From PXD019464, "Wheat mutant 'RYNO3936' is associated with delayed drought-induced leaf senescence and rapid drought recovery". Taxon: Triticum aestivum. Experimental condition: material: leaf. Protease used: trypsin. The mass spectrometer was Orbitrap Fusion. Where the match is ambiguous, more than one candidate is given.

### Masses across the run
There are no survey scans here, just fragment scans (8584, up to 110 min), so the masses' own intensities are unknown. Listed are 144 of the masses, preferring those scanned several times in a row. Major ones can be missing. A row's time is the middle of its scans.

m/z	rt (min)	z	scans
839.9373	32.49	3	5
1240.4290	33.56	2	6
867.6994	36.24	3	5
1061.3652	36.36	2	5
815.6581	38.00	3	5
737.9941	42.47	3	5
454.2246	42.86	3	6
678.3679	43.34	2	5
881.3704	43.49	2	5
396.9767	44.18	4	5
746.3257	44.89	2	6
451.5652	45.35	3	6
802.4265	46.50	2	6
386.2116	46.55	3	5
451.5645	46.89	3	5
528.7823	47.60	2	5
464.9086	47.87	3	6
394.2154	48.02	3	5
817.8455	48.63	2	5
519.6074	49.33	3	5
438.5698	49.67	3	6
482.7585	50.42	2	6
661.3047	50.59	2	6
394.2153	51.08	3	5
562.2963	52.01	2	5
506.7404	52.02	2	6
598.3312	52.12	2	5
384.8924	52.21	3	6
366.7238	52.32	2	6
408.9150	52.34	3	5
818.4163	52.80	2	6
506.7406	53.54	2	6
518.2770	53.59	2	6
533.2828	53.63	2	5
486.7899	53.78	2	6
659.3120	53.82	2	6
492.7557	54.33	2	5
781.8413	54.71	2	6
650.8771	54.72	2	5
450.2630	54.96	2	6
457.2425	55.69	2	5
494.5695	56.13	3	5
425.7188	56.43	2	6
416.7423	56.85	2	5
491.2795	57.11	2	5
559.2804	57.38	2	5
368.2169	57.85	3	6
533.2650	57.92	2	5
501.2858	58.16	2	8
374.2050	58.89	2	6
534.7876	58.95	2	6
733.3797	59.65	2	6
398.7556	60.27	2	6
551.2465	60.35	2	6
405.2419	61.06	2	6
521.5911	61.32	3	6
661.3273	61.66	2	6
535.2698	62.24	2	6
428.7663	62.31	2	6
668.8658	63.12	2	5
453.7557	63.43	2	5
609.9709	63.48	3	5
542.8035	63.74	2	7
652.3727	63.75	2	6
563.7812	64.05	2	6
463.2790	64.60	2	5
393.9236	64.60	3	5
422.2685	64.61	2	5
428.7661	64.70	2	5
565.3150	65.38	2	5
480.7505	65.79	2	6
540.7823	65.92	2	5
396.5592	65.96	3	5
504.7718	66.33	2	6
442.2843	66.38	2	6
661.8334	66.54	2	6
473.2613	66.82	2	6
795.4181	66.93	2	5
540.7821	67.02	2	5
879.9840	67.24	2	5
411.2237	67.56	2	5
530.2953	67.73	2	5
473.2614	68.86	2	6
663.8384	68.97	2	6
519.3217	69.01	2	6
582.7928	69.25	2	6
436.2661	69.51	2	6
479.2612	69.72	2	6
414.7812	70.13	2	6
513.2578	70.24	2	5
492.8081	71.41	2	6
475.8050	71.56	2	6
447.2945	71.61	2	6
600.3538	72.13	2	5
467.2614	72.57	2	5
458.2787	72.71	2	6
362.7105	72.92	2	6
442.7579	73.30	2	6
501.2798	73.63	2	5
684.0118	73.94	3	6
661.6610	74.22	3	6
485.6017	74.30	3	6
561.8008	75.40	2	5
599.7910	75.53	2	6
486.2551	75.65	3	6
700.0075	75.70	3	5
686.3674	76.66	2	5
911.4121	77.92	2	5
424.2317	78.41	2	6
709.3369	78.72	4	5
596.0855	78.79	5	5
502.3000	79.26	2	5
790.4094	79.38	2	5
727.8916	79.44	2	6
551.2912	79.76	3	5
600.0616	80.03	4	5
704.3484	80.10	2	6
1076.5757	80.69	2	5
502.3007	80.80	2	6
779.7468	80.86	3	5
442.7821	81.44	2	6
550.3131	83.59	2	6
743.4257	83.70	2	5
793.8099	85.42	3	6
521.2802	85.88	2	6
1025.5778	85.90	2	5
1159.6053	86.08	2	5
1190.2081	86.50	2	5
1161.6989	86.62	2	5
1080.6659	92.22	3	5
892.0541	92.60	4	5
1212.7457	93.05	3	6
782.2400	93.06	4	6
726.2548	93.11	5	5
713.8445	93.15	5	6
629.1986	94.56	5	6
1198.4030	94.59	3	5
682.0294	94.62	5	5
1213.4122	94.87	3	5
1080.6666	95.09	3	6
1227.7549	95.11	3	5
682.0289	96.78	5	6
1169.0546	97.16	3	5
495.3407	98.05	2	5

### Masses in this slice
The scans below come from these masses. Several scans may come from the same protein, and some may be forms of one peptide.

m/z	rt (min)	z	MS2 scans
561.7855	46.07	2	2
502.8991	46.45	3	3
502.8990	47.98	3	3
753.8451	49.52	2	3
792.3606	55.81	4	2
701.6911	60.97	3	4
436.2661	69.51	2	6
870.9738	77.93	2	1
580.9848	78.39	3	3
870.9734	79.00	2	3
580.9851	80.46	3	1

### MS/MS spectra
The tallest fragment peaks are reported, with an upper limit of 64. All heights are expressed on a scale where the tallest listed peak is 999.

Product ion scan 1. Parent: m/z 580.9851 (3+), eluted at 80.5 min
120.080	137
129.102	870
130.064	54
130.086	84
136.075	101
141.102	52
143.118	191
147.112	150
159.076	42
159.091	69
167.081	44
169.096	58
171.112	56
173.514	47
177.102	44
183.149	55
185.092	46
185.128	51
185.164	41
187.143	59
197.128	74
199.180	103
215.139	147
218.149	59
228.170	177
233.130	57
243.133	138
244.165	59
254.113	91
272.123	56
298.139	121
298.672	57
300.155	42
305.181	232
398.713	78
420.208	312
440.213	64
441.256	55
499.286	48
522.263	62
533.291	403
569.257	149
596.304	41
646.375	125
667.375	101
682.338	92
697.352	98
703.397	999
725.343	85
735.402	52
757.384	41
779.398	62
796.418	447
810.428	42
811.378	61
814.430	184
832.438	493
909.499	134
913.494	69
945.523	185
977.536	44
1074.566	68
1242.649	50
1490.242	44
Marked peaks:
* 147.112 = y_1 +K
* 218.149 = y_2 +A
* 305.181 = y_3 +S
* 420.208 = y_4 +D
* 533.291 = y_5 +L
* 646.375 = y_6 +L
* 703.397 = y_7 +G
* 832.438 = y_8 +E
* 945.523 = y_9 +L
* 1074.566 = y_10 +E
* 1242.649 = y_12 +PA
* 757.384 = y_15^2 +PSS
* 228.170 = b_2 +VK
* 499.286 = b_5 +PSS
* 298.672 = b_6^2 +P
* 667.375 = b_7 +A
* 796.418 = b_8 +E
* 398.713 = b_8^2
* 909.499 = b_9 +L
* 129.102 = y_1-H2O
* 130.086 = y_1-NH3
* 814.430 = y_8-H2O
* 779.398 = b_8-NH3
* 141.102 = int. PA-CO
* 143.118 = int. GL-CO
* 159.076 = int. SA
* 167.081 = int. PS-H2O
* 169.096 = int. PA
* 171.112 = int. GL
* 185.092 = int. PS
* 215.139 = int. EL-CO
* 243.133 = int. EL
* 254.113 = int. PSS-H2O
* 272.123 = int. PSS
* 298.139 = int. PAE
* 300.155 = int. LEG
* 440.213 = int. PSSPA
* 569.257 = int. PSSPAE
Best candidate: VKPSSPAELEGLLDSAK - 0.99

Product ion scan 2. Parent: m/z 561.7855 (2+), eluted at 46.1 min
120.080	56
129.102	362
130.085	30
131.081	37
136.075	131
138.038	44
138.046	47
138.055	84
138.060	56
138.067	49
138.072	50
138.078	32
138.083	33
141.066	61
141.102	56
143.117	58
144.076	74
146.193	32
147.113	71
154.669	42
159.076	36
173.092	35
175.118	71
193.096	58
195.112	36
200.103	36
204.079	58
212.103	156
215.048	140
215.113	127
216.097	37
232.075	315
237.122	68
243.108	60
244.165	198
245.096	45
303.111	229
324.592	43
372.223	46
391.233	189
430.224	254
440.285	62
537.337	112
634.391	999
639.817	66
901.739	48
Marked peaks:
* 147.113 = y_1 +K
* 244.165 = y_2 +P
* 440.285 = y_4 +PV
* 537.337 = y_5 +P
* 634.391 = y_6 +P
* 232.075 = b_2 +AC[Carbamidomethyl]
* 303.111 = b_3 +A
* 129.102 = y_1-H2O
* 130.085 = y_1-NH3
* 204.079 = a_2
* 195.112 = int. PP
* 391.233 = int. PPPV
Best candidate: AC[Carbamidomethyl]AADPPPVPK - 0.99

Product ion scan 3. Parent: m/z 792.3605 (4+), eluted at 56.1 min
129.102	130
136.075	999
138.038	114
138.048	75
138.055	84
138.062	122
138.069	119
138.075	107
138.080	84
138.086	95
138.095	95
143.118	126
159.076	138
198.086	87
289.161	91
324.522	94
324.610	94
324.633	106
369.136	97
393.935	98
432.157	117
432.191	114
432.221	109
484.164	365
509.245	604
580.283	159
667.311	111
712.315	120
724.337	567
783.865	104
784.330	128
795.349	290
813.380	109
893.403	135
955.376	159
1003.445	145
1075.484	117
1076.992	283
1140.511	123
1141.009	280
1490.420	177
Marked peaks:
* 289.161 = y_3 +GGR
* 509.245 = y_5 +GY
* 580.283 = y_6 +A
* 667.311 = y_7 +S
* 724.337 = y_8 +G
* 813.380 = b_15^2
* 1140.511 = b_22^2
* 136.075 = Imm-Y
* 1141.009 = b_22^2 isotope
Best candidate: KPQVEESYGSGYGSRPQGGGEEYGSAGYGGR - 0.60; anything else - 0.40

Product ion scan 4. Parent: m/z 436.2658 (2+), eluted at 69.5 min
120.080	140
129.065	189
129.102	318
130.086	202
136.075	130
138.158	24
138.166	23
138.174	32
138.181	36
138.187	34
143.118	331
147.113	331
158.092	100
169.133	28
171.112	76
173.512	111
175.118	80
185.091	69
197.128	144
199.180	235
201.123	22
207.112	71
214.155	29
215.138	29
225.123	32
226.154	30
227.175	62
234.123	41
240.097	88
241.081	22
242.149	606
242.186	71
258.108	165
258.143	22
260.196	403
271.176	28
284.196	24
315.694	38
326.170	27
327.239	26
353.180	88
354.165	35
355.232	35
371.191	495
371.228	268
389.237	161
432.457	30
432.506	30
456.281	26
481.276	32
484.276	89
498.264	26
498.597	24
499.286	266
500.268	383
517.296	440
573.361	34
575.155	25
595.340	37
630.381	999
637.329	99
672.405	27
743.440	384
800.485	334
Marked peaks:
* 147.113 = y_1 +K
* 260.196 = y_2 +I
* 389.237 = y_3 +E
* 517.296 = y_4 +Q
* 630.381 = y_5 +L
* 315.694 = y_5^2
* 800.485 = y_7 +GL
* 129.065 = b_2 +AG
* 242.149 = b_3 +L
* 355.232 = b_4 +L
* 129.102 = y_1-H2O
* 130.086 = y_1-NH3
* 242.186 = y_2-H2O
* 371.228 = y_3-H2O
* 499.286 = y_4-H2O
* 500.268 = y_4-NH3
* 214.155 = a_3
* 327.239 = a_4
* 143.118 = int. GL-CO
* 171.112 = int. GL
* 199.180 = int. LL-CO
* 227.175 = int. LL
* 240.097 = int. QE-H2O
* 258.108 = int. QE
* 284.196 = int. GLL
* 353.180 = int. LQE-H2O
* 371.191 = int. LQE
* 484.276 = int. LLQE
Best candidate: AGLLQEIK - 0.99

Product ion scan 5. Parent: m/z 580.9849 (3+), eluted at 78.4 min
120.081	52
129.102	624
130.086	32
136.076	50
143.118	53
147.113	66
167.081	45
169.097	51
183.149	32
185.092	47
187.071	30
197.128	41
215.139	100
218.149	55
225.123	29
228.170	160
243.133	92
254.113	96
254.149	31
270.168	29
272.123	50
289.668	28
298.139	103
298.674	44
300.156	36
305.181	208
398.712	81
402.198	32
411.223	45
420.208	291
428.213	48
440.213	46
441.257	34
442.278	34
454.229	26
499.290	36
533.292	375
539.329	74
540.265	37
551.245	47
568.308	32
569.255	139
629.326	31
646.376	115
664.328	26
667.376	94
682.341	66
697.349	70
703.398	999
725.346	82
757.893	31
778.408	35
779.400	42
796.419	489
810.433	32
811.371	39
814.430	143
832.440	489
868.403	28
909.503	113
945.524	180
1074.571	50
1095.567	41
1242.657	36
The same precursor as scan 1, but 2 min earlier. The peaks in common include that scan's y_4, y_5, y_6, y_7, y_8, y_9, y_10 and y_12.
Marked peaks:
* 147.113 = y_1 +K
* 218.149 = y_2 +A
* 305.181 = y_3 +S
* 420.208 = y_4 +D
* 533.292 = y_5 +L
* 646.376 = y_6 +L
* 703.398 = y_7 +G
* 832.440 = y_8 +E
* 945.524 = y_9 +L
* 1074.571 = y_10 +E
* 1242.657 = y_12 +PA
* 228.170 = b_2 +VK
* 499.290 = b_5 +PSS
* 298.674 = b_6^2 +P
* 667.376 = b_7 +A
* 796.419 = b_8 +E
* 398.712 = b_8^2
* 909.503 = b_9 +L
* 1095.567 = b_11 +EG
* 129.102 = y_1-H2O
* 130.086 = y_1-NH3
* 402.198 = y_4-H2O
* 814.430 = y_8-H2O
* 289.668 = b_6-H2O^2
* 778.408 = b_8-H2O
* 779.400 = b_8-NH3
* 167.081 = int. PS-H2O
* 169.097 = int. PA
* 185.092 = int. PS
* 187.071 = int. EG
* 215.139 = int. EL-CO
* 225.123 = int. EL-H2O
* 243.133 = int. EL
* 254.113 = int. PSS-H2O
* 272.123 = int. PSS
* 298.139 = int. PAE
* 300.156 = int. LEG
* 411.223 = int. PAEL
* 440.213 = int. PSSPA
* 540.265 = int. PAELE
* 569.255 = int. PSSPAE
Best candidate: VKPSSPAELEGLLDSAK - 0.99

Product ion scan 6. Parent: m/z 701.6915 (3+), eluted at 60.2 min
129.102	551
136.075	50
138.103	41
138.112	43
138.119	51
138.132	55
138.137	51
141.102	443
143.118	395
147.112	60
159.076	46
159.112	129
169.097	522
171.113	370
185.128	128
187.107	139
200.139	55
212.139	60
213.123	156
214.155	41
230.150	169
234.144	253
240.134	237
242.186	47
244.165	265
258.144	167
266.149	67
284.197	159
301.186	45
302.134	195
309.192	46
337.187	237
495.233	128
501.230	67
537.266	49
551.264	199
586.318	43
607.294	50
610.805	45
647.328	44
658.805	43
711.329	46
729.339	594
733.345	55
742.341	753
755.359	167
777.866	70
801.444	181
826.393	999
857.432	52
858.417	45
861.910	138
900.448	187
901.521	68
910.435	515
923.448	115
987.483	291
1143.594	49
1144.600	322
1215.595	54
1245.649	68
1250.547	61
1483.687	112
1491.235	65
Marked peaks:
* 147.112 = y_1 +K
* 234.144 = y_2 +S
* 729.339 = y_7
* 857.432 = y_8 +K
* 1483.687 = y_14
* 742.341 = y_14^2
* 777.866 = y_15^2 +A
* 826.393 = y_16^2 +P
* 861.910 = y_17^2 +A
* 910.435 = y_18^2 +P
* 607.294 = y_18^3
* 171.113 = b_2 +AV
* 284.197 = b_3 +I
* 129.102 = y_1-H2O
* 711.329 = y_7-H2O
* 733.345 = y_14-H2O^2
* 143.118 = a_2
* 141.102 = int. PA-CO
* 169.097 = int. PA
* 230.150 = int. EK-CO
* 240.134 = int. APA
* 258.144 = int. EK
* 266.149 = int. PAP
* 337.187 = int. PAPA
* 537.266 = int. PAPAAE
Best candidate: AVIPAPAPAAEEEKPPADDSK - 0.99

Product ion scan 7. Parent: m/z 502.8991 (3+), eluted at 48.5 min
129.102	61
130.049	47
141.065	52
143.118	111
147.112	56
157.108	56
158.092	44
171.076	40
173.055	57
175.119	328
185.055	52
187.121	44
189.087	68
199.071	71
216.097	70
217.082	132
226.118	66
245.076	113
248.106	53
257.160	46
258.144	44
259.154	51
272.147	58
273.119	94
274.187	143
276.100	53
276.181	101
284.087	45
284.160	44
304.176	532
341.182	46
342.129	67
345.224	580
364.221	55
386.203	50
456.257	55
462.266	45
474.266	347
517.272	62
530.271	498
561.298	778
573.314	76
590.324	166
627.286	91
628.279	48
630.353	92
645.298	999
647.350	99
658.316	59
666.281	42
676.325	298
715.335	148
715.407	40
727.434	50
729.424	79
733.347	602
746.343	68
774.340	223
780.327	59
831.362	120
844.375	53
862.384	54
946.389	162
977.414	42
Marked peaks:
* 175.119 = y_1 +R
* 274.187 = y_2 +V
* 345.224 = y_3 +A
* 474.266 = y_4 +E
* 561.298 = y_5 +S
* 676.325 = y_6 +D
* 733.347 = y_7 +G
* 862.384 = y_8 +E
* 977.414 = y_9 +D
* 304.176 = b_2 +RF
* 530.271 = b_4 +PE
* 645.298 = b_5 +D
* 774.340 = b_6 +E
* 831.362 = b_7 +G
* 946.389 = b_8 +D
* 157.108 = y_1-H2O
* 158.092 = y_1-NH3
* 257.160 = y_2-NH3
* 456.257 = y_4-H2O
* 272.147 = y_5-H2O^2
* 658.316 = y_6-H2O
* 715.335 = y_7-H2O
* 844.375 = y_8-H2O
* 627.286 = b_5-H2O
* 276.181 = a_2
* 746.343 = a_6
* 173.055 = int. GD
* 189.087 = int. SE-CO
* 199.071 = int. SE-H2O
* 217.082 = int. SE
* 245.076 = int. ED
* 342.129 = int. PED
Best candidate: RFPEDEGDSEAVR - 0.99

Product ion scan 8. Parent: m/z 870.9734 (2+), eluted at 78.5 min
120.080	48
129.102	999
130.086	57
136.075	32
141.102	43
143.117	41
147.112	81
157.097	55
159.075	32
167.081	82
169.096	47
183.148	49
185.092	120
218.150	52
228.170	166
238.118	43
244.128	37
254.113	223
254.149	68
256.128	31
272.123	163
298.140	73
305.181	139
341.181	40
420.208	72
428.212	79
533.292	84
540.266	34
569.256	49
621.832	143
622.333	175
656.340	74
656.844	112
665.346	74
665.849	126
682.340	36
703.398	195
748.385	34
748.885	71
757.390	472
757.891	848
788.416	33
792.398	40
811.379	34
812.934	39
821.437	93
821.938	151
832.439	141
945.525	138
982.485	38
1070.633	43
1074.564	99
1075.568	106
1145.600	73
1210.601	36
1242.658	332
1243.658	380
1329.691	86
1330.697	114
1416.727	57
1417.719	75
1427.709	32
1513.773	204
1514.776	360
Same neutral mass as scan 5, in a different charge state and at about the same time. Recurring here: scan 5's y_3, y_4, y_5, y_7, y_8, y_9, y_10 and y_12.
Marked peaks:
* 147.112 = y_1 +K
* 218.150 = y_2 +A
* 305.181 = y_3 +S
* 420.208 = y_4 +D
* 533.292 = y_5 +L
* 703.398 = y_7 +GL
* 832.439 = y_8 +E
* 945.525 = y_9 +L
* 1074.564 = y_10 +E
* 1145.600 = y_11 +A
* 1242.658 = y_12 +P
* 621.832 = y_12^2
* 1329.691 = y_13 +S
* 665.346 = y_13^2
* 1416.727 = y_14 +S
* 1513.773 = y_15 +P
* 757.390 = y_15^2
* 821.437 = y_16^2 +K
* 228.170 = b_2 +VK
* 129.102 = y_1-H2O
* 130.086 = y_1-NH3
* 656.340 = y_13-H2O^2
* 748.385 = y_15-H2O^2
* 238.118 = int. SPA-H2O
* 254.113 = int. PSS-H2O
* 256.128 = int. SPA
* 272.123 = int. PSS
* 298.140 = int. PAE
* 540.266 = int. PAELE
* 569.256 = int. PSSPAE
* 622.333 = y_12^2 isotope
* 656.844 = y_13-H2O^2 isotope
* 757.891 = y_15^2 isotope
* 821.938 = y_16^2 isotope
* 1075.568 = y_10 isotope
* 1243.658 = y_12 isotope
* 1330.697 = y_13 isotope
* 1417.719 = y_14 isotope
* 1514.776 = y_15 isotope
Best candidate: VKPSSPAELEGLLDSAK - 0.99

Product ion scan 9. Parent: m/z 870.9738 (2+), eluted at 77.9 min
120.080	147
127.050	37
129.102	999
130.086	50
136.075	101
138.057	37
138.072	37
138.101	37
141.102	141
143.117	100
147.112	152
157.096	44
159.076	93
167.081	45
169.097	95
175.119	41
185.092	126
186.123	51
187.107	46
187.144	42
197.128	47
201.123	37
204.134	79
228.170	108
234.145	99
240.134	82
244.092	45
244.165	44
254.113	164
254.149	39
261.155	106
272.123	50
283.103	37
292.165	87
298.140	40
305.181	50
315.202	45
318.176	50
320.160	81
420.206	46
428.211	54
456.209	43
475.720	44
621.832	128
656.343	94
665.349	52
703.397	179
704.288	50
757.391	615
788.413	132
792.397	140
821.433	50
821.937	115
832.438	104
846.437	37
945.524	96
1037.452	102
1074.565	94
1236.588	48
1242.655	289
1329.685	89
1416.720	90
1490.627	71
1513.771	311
The same neutral mass as scan 5, in a different charge state and at about the same time. Recurring here: that scan's y_1, y_3, y_4, y_7, y_8, y_9, y_10 and y_12.
Marked peaks:
* 147.112 = y_1 +K
* 305.181 = y_3 +SA
* 420.206 = y_4 +D
* 703.397 = y_7 +GLL
* 832.438 = y_8 +E
* 945.524 = y_9 +L
* 1074.565 = y_10 +E
* 1242.655 = y_12 +PA
* 621.832 = y_12^2
* 1329.685 = y_13 +S
* 665.349 = y_13^2
* 1416.720 = y_14 +S
* 1513.771 = y_15 +P
* 757.391 = y_15^2
* 821.433 = y_16^2 +K
* 228.170 = b_2 +VK
* 129.102 = y_1-H2O
* 130.086 = y_1-NH3
* 201.123 = y_2-NH3
* 656.343 = y_13-H2O^2
* 254.113 = int. PSS-H2O
* 272.123 = int. PSS
* 298.140 = int. PAE
Best candidate: VKPSSPAELEGLLDSAK - 0.99

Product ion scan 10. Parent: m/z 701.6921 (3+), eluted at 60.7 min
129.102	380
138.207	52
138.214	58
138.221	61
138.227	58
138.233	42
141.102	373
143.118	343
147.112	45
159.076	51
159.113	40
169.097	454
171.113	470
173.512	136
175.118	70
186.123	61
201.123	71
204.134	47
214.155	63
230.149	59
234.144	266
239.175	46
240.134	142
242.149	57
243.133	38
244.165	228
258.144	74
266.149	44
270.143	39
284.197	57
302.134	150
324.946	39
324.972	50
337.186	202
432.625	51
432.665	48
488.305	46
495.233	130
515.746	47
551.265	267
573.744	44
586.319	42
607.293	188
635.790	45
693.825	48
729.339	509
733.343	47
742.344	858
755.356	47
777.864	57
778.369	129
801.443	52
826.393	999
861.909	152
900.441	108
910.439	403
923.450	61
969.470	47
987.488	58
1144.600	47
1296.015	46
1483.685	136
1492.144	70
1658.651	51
Same precursor as scan 6. Shared peaks include that scan's y_7, y_14, y_14^2, y_15^2, y_16^2, y_17^2, y_18^2 and y_18^3.
Marked peaks:
* 147.112 = y_1 +K
* 234.144 = y_2 +S
* 729.339 = y_7
* 693.825 = y_13^2
* 1483.685 = y_14 +P
* 742.344 = y_14^2
* 777.864 = y_15^2 +A
* 826.393 = y_16^2 +P
* 861.909 = y_17^2 +A
* 910.439 = y_18^2 +P
* 607.293 = y_18^3
* 171.113 = b_2 +AV
* 284.197 = b_3 +I
* 129.102 = y_1-H2O
* 733.343 = y_14-H2O^2
* 143.118 = a_2
* 141.102 = int. PA-CO
* 169.097 = int. PA
* 230.149 = int. EK-CO
* 240.134 = int. APA
* 258.144 = int. EK
* 266.149 = int. PAP
* 337.186 = int. PAPA
Best candidate: AVIPAPAPAAEEEKPPADDSK - 0.99

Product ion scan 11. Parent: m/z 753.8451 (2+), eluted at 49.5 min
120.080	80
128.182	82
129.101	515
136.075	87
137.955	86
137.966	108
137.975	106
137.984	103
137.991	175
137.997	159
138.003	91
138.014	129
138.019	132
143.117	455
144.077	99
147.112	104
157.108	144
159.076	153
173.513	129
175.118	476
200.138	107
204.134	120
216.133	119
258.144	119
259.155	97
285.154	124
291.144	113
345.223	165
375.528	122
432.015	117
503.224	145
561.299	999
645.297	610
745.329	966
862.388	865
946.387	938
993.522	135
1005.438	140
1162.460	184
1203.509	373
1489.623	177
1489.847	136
The same neutral mass as scan 7, at another charge. Recurring here: scan 7's b_5, b_8, y_1, y_3, y_5 and y_8.
Marked peaks:
* 175.118 = y_1 +R
* 345.223 = y_3 +AV
* 561.299 = y_5 +SE
* 862.388 = y_8 +EGD
* 1203.509 = y_11 +PED
* 645.297 = b_5
* 946.387 = b_8 +EGD
* 1162.460 = b_10 +SE
* 157.108 = y_1-H2O
* 745.329 = prec-NH3^2
* 120.080 = Imm-F
Best candidate: RFPEDEGDSEAVR - 0.90

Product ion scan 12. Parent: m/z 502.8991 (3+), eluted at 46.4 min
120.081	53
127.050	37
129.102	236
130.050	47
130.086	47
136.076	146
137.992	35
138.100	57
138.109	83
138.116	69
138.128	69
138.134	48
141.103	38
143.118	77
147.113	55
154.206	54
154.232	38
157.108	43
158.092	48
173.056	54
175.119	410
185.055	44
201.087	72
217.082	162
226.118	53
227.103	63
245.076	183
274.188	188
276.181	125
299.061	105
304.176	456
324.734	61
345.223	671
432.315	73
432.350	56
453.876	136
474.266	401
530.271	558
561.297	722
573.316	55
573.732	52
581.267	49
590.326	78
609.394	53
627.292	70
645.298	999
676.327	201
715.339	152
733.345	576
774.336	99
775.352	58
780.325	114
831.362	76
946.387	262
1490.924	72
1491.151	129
Same precursor as scan 7, but 2 min earlier. Recurring here: that scan's b_8, y_1, y_2, y_3, y_4, y_5, y_6 and y_7.
Marked peaks:
* 175.119 = y_1 +R
* 274.188 = y_2 +V
* 345.223 = y_3 +A
* 474.266 = y_4 +E
* 561.297 = y_5 +S
* 676.327 = y_6 +D
* 733.345 = y_7 +G
* 304.176 = b_2 +RF
* 530.271 = b_4 +PE
* 645.298 = b_5 +D
* 774.336 = b_6 +E
* 831.362 = b_7 +G
* 946.387 = b_8 +D
* 157.108 = y_1-H2O
* 158.092 = y_1-NH3
* 715.339 = y_7-H2O
* 627.292 = b_5-H2O
* 276.181 = a_2
* 173.056 = int. GD
* 201.087 = int. EA
* 217.082 = int. SE
* 227.103 = int. PE
* 245.076 = int. ED
* 120.081 = Imm-F
Best candidate: RFPEDEGDSEAVR - 0.99

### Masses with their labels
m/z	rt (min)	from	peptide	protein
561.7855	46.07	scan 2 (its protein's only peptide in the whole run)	AC[Carbamidomethyl]AADPPPVPK	Saposin B-type domain-containing protein (A0A3B6TJC7) (rests on one peptide)
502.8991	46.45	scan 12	RFPEDEGDSEAVR	30S ribosomal protein S21, chloroplastic (A0A3B6QG71)
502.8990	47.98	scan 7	RFPEDEGDSEAVR	30S ribosomal protein S21, chloroplastic (A0A3B6QG71)
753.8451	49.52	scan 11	RFPEDEGDSEAVR	30S ribosomal protein S21, chloroplastic (A0A3B6QG71)
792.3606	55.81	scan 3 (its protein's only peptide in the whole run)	KPQVEESYGSGYGSRPQGGGEEYGSAGYGGR (uncertain)	Glycine-rich protein (A0A3B6RG09), if the peptide is right (rests on one peptide)
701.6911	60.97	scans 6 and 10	AVIPAPAPAAEEEKPPADDSK	Remorin C-terminal domain-containing protein (A0A3B6C9T3)
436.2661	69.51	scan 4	AGLLQEIK	30S ribosomal protein S21, chloroplastic (A0A3B6QG71)
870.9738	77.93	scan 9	VKPSSPAELEGLLDSAK	Glycine cleavage system H protein (A0A3B6NSE8)
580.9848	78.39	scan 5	VKPSSPAELEGLLDSAK	Glycine cleavage system H protein (A0A3B6NSE8)
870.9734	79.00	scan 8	VKPSSPAELEGLLDSAK	Glycine cleavage system H protein (A0A3B6NSE8)
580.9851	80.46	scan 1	VKPSSPAELEGLLDSAK	Glycine cleavage system H protein (A0A3B6NSE8)

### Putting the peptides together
- Scans 4, 7, 11 and 12: 2 peptides of 30S ribosomal protein S21, chloroplastic (LOC123144299, A0A3B6QG71). These scans cover residues 74-81 and 114-126 of its 142 residues.